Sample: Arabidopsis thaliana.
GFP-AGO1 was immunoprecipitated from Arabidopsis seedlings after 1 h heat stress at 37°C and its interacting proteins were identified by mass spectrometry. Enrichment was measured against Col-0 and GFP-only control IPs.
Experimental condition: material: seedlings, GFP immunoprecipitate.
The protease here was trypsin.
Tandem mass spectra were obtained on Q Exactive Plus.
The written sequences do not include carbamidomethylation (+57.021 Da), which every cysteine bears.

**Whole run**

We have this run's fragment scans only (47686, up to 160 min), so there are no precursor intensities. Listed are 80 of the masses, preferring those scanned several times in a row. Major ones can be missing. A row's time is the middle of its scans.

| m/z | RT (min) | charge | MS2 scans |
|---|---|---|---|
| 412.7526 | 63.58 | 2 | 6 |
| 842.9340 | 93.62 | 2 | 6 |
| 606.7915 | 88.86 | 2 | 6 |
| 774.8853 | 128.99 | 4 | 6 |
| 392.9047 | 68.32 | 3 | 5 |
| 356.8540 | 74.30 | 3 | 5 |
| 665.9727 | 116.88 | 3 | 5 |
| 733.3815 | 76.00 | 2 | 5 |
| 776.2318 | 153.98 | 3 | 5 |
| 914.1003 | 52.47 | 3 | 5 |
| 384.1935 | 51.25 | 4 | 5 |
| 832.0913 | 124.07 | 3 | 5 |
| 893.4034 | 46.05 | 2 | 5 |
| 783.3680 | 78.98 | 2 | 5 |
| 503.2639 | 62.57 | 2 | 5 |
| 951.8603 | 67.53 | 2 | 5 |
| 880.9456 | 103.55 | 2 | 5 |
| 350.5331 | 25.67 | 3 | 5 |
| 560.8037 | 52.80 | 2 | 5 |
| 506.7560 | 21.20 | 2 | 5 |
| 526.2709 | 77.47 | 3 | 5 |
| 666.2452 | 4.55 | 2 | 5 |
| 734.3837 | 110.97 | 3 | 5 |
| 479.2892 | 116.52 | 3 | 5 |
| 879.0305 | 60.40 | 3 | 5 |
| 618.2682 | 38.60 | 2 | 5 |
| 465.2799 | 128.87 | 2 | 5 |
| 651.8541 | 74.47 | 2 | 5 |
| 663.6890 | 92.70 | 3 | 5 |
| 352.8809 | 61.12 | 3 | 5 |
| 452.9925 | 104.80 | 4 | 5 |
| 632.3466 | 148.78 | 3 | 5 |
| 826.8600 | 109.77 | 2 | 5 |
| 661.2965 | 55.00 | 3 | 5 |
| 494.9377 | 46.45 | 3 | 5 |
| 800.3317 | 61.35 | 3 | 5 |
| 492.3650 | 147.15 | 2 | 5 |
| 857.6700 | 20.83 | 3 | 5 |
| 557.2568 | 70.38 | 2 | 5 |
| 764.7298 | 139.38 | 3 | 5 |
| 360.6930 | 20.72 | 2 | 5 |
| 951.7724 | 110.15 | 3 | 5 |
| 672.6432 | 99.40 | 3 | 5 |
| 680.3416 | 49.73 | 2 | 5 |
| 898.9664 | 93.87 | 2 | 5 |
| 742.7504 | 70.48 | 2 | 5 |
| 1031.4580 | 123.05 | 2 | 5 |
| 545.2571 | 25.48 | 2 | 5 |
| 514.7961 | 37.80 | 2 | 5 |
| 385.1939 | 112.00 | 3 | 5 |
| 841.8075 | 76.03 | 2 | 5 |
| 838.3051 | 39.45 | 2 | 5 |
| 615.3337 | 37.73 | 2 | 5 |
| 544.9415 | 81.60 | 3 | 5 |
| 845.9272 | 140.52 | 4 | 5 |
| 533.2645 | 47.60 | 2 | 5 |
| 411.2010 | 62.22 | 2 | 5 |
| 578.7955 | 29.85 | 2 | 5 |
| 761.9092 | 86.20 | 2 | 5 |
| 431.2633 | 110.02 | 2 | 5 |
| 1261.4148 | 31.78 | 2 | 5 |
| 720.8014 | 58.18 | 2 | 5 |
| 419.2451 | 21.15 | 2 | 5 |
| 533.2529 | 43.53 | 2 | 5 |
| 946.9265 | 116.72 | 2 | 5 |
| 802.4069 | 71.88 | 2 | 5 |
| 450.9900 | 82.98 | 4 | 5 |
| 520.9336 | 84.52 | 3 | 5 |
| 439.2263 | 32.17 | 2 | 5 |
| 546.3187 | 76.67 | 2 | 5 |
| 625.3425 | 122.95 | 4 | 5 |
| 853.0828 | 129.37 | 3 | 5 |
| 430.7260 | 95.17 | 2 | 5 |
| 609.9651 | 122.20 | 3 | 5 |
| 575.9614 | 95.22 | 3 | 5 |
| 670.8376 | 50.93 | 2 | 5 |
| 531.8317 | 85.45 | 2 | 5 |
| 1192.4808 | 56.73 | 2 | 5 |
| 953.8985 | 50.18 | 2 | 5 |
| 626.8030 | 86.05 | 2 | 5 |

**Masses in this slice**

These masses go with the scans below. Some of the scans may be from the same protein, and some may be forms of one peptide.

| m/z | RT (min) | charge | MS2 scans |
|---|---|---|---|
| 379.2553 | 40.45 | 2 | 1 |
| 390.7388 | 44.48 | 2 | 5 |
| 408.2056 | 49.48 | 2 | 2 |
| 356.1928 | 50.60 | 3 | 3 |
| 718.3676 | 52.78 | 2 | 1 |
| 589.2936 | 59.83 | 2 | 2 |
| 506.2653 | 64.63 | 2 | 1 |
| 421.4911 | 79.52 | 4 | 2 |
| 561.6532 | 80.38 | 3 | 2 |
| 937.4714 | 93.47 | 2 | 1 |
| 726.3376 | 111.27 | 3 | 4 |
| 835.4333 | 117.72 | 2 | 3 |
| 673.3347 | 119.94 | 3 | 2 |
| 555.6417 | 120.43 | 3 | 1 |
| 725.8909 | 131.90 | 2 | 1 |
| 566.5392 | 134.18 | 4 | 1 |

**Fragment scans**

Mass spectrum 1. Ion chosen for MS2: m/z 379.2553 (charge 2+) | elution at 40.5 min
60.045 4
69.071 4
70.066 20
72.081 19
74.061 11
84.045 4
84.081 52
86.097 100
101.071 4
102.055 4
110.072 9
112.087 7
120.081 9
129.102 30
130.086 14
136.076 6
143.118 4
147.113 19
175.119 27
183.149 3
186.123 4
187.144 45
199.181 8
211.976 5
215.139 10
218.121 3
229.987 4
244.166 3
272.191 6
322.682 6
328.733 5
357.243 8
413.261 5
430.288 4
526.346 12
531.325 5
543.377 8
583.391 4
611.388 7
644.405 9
Peptide call: KLGGKVR
Estimated confidence: 35%
Not ruled out: something unlisted 65%
Peak annotations:
72.08	imm(V)
84.08	imm(K-17)
86.10	imm(L/I)
112.09	imm(R-17)
175.12	y_1
583.39	b_6

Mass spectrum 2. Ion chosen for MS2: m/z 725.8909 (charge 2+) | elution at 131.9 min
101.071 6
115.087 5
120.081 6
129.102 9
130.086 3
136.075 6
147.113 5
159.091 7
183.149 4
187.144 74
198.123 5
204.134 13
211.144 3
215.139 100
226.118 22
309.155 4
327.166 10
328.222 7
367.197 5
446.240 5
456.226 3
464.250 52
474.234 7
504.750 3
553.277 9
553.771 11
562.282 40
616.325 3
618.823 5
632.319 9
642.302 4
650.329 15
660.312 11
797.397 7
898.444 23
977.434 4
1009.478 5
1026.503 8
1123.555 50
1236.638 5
Peptide call: TLLPQTFWPYGK
Estimated confidence: 99%
Peak annotations:
101.07	imm(Q)
120.08	imm(F)
129.10	y_1-18
130.09	y_1-17
136.08	imm(Y)
147.11	y_1
159.09	imm(W)
183.15	LP-28 internal
187.14	a_2
198.12	PQ-28 internal
204.13	y_2
211.14	LP internal
215.14	b_2
226.12	PQ internal
309.16	PQT-18 internal
327.17	PQT internal
328.22	b_3
367.20	y_3
446.24	y_4-18
464.25	y_4
474.23	PQTF internal
504.75	y_8-18^2+
553.28	y_9-18^2+
553.77	y_9-17^2+
562.28	y_9^2+
618.82	y_10^2+
650.33	y_5
660.31	PQTFW internal
797.40	y_6
898.44	y_7
1009.48	y_8-17
1026.50	y_8
1123.56	y_9
1236.64	y_10

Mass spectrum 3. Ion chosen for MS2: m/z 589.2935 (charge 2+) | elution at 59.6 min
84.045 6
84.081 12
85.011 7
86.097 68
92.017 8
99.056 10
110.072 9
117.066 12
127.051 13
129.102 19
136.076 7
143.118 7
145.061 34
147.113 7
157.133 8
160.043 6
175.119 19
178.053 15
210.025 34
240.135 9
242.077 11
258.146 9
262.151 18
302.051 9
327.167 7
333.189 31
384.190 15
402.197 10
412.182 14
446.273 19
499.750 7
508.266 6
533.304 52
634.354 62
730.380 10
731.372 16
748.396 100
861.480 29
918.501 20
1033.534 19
Peptide call: GSN(deam)GLNTSLASR
Estimated confidence: 99%
Peak annotations:
86.10	imm(L/I)
117.07	a_2
127.05	b_2-18
145.06	b_2
175.12	y_1
242.08	b_3-18
262.15	y_2
333.19	y_3
412.18	b_5-18
446.27	y_4
508.27	y_10-18^2+
533.30	y_5
634.35	y_6
730.38	y_7-18
731.37	y_7-17
748.40	y_7
861.48	y_8
918.50	y_9
1033.53	y_10

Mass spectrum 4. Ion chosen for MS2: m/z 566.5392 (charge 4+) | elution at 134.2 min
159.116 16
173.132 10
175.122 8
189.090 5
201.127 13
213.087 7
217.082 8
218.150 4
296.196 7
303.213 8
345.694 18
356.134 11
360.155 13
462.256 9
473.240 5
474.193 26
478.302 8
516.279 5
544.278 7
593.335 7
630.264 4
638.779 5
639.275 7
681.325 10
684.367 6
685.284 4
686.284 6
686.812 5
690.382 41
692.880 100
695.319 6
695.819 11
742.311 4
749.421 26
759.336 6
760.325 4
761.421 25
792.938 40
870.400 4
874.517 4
Peptide call: SRDDPNGKFSDGLIAPDFLAK
Estimated confidence: 99%
Peak annotations:
201.13	y_2-17
218.15	y_2
345.69	y_6^2+
360.16	PDF internal
473.24	PDFL internal
474.19	b_4
478.30	y_4
544.28	PDFLA internal
593.34	y_5
630.26	b_12-17^2+
638.78	b_12^2+
685.28	b_6
686.81	b_13-17^2+
690.38	y_6
695.32	b_13^2+
742.31	b_7
761.42	y_7
870.40	b_8
874.52	y_8

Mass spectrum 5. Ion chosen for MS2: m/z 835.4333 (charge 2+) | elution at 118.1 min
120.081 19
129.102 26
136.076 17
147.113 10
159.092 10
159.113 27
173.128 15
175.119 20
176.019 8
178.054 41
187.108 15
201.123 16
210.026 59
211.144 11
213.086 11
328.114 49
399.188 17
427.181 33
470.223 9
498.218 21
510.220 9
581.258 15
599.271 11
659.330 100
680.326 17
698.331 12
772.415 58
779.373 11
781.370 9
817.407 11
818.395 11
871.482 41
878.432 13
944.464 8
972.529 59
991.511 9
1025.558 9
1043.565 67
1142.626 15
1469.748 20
Peptide call: VTPDDVATVIPNCLR
Estimated confidence: 99%
Peak annotations:
173.13	a_2
175.12	y_1
201.12	b_2
211.14	IP internal
213.09	PD internal
328.11	PDD internal
427.18	PDDV internal
498.22	PDDVA internal
510.22	b_5-18
599.27	PDDVAT internal
659.33	y_5
680.33	b_7-18
698.33	b_7
772.42	y_6
781.37	b_8-18
871.48	y_7
972.53	y_8
1025.56	y_9-18
1043.57	y_9
1142.63	y_10
1469.75	y_13

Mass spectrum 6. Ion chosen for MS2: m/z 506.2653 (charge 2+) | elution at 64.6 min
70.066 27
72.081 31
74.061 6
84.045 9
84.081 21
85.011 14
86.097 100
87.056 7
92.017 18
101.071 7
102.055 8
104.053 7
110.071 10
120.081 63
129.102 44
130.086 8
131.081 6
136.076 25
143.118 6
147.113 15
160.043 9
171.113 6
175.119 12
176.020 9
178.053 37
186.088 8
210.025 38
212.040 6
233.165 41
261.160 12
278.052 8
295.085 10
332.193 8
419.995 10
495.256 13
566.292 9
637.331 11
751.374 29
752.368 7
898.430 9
Peptide call: LFNAAYNAK
Estimated confidence: 99%
Peak annotations:
84.08	imm(K-17)
86.10	imm(L/I)
87.06	imm(N)
120.08	imm(F)
129.10	y_1-18
130.09	y_1-17
136.08	imm(Y)
147.11	y_1
186.09	NA internal
233.17	a_2
261.16	b_2
332.19	y_3
495.26	y_4
566.29	y_5
637.33	y_6
751.37	y_7

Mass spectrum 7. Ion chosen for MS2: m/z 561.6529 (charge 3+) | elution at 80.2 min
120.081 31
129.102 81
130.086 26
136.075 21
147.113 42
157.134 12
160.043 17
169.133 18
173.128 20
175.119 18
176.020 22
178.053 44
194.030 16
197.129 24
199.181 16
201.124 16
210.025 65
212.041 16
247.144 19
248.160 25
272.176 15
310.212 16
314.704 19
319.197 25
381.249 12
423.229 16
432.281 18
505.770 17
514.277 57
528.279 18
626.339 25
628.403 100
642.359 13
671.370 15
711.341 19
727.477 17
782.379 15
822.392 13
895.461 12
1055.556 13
Peptide call: ERVEKGEQVPVIATK
Estimated confidence: 99%
Peak annotations:
129.10	y_1-18
130.09	y_1-17
147.11	y_1
248.16	y_2
310.21	PVI internal
314.70	y_6^2+
319.20	y_3
381.25	PVIA internal
432.28	y_4
528.28	b_9^2+
626.34	b_11^2+
628.40	y_6
642.36	b_5
727.48	y_7
1055.56	b_9

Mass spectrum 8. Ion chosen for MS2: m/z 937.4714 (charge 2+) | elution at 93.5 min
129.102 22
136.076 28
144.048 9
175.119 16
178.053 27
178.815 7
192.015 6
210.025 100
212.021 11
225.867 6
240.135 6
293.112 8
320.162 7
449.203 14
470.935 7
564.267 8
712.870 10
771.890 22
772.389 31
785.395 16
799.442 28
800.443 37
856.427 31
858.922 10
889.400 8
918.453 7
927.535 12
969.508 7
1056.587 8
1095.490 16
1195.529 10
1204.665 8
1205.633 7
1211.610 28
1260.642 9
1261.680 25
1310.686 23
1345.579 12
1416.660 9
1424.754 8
Peptide call: YVDSVVGGQIAPDNNIGR
Estimated confidence: 90%
Peak annotations:
136.08	imm(Y)
175.12	y_1
564.27	b_5
785.40	y_7
856.43	y_8
969.51	y_9
1211.61	y_12
1310.69	y_13
Probably mixed in: GVYEYGFEKPSAIQQR (2+, m/z 936.47): b_3 320.16, b_4 449.20, y_7 799.44, y_8 927.54

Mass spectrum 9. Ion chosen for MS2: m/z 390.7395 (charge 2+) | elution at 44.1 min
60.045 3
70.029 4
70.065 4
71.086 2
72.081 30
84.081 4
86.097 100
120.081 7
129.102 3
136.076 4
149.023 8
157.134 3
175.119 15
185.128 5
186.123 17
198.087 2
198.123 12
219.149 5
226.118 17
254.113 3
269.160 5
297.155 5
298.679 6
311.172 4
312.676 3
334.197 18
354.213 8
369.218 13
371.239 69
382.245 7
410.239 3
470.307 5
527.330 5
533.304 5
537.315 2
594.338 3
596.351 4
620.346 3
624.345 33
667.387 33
Peptide call: GGPVVVPR
Estimated confidence: 30%
Not ruled out: something unlisted 70%
Peak annotations:
70.07	imm(P)
72.08	imm(V)
175.12	y_1
311.17	b_4
354.21	y_3-17
371.24	y_3
382.25	a_5
410.24	b_5
470.31	y_4

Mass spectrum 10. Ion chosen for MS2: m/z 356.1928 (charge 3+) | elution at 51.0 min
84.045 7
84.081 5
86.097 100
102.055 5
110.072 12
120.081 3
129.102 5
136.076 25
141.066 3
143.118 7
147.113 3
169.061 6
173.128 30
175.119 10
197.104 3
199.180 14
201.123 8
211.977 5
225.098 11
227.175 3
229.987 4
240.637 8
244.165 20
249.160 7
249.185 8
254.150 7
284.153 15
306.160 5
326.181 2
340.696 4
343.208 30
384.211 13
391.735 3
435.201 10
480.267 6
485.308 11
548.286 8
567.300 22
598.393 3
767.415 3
Peptide call: EGISISHPAR
Estimated confidence: 99%
Peak annotations:
84.05	imm(E-18)
86.10	imm(L/I)
102.06	a_1
110.07	imm(H)
169.06	b_2-18
173.13	IS-28 internal
175.12	y_1
197.10	SH-28 internal
201.12	IS internal
225.10	SH internal
240.64	y_4^2+
284.15	y_5^2+
326.18	y_3-17
340.70	y_6^2+
343.21	y_3
384.21	y_7^2+
480.27	y_4
567.30	y_5
767.42	y_7

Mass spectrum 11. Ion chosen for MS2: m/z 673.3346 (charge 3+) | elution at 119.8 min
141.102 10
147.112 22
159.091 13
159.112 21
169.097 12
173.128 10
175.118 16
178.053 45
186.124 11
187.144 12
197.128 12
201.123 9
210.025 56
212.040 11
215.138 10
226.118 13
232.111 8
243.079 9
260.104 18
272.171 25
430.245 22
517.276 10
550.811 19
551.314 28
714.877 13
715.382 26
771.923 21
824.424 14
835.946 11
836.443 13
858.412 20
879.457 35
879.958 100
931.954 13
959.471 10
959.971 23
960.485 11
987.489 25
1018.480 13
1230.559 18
Peptide call: VCSELNVDGLRGDIVTN(deam)R
Estimated confidence: 50%
Not ruled out: VCSELN(deam)VDGLRGDIVTNR 35%; something unlisted 15%
Peak annotations, taking the likeliest candidate:
175.12	y_1
232.11	a_2
260.10	b_2
551.31	y_10^2+
715.38	y_13^2+
771.92	y_14^2+
836.44	y_15^2+
879.96	y_16^2+
959.97	y_17^2+

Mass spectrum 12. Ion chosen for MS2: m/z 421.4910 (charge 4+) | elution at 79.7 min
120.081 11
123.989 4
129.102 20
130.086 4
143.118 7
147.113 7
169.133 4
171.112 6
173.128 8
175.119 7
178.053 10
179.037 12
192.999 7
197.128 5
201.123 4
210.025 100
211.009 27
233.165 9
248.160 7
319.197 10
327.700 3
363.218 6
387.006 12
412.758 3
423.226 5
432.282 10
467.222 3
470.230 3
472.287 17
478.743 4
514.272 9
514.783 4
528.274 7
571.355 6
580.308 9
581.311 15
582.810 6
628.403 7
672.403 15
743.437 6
Same neutral mass as scan 7, in a different charge state. Recurring here: that scan's b_9^2+, y_1, y_2, y_3, y_4 and y_6.
Peptide call: ERVEKGEQVPVIATK
Estimated confidence: 99%
Peak annotations:
129.10	y_1-18
130.09	y_1-17
147.11	y_1
248.16	y_2
319.20	y_3
432.28	y_4
470.23	b_8-17^2+
478.74	b_8^2+
528.27	b_9^2+
628.40	y_6

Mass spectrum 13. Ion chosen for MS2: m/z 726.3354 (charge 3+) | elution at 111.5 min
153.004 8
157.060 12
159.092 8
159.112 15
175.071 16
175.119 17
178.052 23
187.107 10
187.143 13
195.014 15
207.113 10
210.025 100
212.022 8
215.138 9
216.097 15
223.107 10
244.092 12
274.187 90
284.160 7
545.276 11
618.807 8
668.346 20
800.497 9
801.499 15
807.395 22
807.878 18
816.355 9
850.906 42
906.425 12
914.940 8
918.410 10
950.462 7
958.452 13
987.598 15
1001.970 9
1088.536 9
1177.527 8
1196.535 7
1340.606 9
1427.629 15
Peptide call: SSSSQSYDVFPNFRGEDVR
Estimated confidence: 99%
Peak annotations:
157.06	b_2-18
175.07	b_2
175.12	y_1
216.10	SQ internal
244.09	b_3-18
274.19	y_2
545.28	y_9^2+
618.81	y_10^2+
668.35	y_11^2+
807.40	y_13^2+
850.91	y_14^2+
906.43	y_15-17^2+
914.94	y_15^2+
958.45	y_16^2+
1001.97	y_17^2+

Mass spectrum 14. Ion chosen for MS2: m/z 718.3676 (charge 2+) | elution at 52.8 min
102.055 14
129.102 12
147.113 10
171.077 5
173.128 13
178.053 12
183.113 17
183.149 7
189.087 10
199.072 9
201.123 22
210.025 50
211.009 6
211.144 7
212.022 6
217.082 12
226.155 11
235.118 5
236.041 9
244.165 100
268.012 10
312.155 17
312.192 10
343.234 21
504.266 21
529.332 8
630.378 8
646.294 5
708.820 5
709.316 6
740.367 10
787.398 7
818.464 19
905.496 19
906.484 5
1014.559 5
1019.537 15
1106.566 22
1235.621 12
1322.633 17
Peptide call: ISESNSTSTSVVPK
Estimated confidence: 99%
Peak annotations:
102.06	imm(E)
129.10	y_1-18
147.11	y_1
171.08	ST-18 internal
173.13	a_2
183.11	b_2-18
189.09	ST internal
199.07	SE-18 internal
201.12	b_2
217.08	SE internal
226.16	y_2-18
244.17	y_2
312.16	b_3-18
343.23	y_3
529.33	y_5
630.38	y_6
818.46	y_8
905.50	y_9
1019.54	y_10
1106.57	y_11
1235.62	y_12
1322.63	y_13

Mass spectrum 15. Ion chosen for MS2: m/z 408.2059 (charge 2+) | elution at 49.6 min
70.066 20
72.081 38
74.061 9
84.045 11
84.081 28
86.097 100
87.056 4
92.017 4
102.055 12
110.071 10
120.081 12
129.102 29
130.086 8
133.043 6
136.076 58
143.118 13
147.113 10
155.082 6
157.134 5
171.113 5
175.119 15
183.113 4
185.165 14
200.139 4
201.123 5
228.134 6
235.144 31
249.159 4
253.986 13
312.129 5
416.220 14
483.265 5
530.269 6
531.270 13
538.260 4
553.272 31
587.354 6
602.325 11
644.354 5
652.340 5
Peptide call: YVGSSFR
Estimated confidence: 95%
Peak annotations:
72.08	imm(V)
120.08	imm(F)
136.08	imm(Y)
175.12	y_1
235.14	a_2
553.27	y_5
652.34	y_6

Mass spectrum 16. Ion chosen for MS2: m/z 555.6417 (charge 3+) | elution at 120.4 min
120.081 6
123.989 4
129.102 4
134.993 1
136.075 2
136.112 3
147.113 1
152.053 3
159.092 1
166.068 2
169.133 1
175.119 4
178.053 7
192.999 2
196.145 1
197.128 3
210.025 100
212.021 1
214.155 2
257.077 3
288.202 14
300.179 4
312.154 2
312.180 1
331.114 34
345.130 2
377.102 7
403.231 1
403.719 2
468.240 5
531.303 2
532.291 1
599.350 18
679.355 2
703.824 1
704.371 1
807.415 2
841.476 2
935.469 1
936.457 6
Peptide call: QLVAHFQEIPVDLR
Estimated confidence: 90%
Peak annotations:
120.08	imm(F)
175.12	y_1
214.16	a_2
288.20	y_2
300.18	y_5^2+
312.15	PVD internal
403.23	y_3
403.72	b_7-18^2+
468.24	b_8-18^2+
531.30	b_5-18
532.29	b_5-17
599.35	y_5
679.36	b_6-17
807.42	b_7-17
841.48	y_7
935.47	b_8-18
936.46	b_8-17

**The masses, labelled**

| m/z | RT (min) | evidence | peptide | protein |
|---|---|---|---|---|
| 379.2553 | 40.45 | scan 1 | KLGGKVR (only a guess) | - |
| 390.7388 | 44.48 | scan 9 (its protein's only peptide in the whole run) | GGPVVVPR (only a guess) | hypothetical protein (A0A7G2ENA6), if the peptide is right (rests on one peptide) |
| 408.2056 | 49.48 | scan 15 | YVGSSFR | RLM3 |
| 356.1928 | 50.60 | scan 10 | EGISISHPAR | CHLI1 (or a close relative) |
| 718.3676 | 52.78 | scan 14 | ISESNSTSTSVVPK | Uncharacterized protein (A0A178V8C7) |
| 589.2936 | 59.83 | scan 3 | GSN(deam)GLNTSLASR | Uncharacterized protein (A0A178V8C7) |
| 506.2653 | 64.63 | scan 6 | LFNAAYNAK | LACS6 |
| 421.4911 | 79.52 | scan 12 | ERVEKGEQVPVIATK | CHLI1 |
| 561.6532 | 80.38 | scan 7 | ERVEKGEQVPVIATK | CHLI1 |
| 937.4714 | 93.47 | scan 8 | YVDSVVGGQIAPDNNIGR | TIF3F1 |
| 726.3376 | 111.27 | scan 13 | SSSSQSYDVFPNFRGEDVR | RLM3 |
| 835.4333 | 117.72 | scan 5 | VTPDDVATVIPNCLR | CHLI1 |
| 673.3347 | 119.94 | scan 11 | VCSELNVDGLRGDIVTN(deam)R (site uncertain) | CHLI1 |
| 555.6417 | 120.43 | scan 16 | QLVAHFQEIPVDLR | TIF3F1 |
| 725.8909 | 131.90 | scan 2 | TLLPQTFWPYGK | GLL23 |
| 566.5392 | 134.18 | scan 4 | SRDDPNGKFSDGLIAPDFLAK | GLL23 |

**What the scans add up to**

- Scans 2 and 4: 2 peptides of Inactive GDSL esterase/lipase-like protein 23 (GLL23, Q8W4H8). These scans cover residues 56-88 of its 386 residues.
- Scans 3 and 14: 2 peptides of Uncharacterized protein (AXX17_At3g44550, A0A178V8C7). These scans cover residues 146-157 and 1688-1701 of its 2221 residues.
- Scans 5, 7, 10, 11 and 12: 4 peptides of Magnesium-chelatase subunit ChlI-1, chloroplastic (CHLI1, P16127). These scans cover residues 163-177, 252-261, 353-370 and 384-398 of its 424 residues. 1 of the peptides could also come from a close relative.
- Scans 8 and 16: 2 peptides of Eukaryotic translation initiation factor 3 subunit F (TIF3F1, O04202). These scans cover residues 164-177 and 221-238 of its 293 residues.
- Scans 13 and 15: 2 peptides of Disease resistance protein RLM3 (RLM3, Q9FT77). These scans cover residues 3-21 and 379-385 of its 796 residues.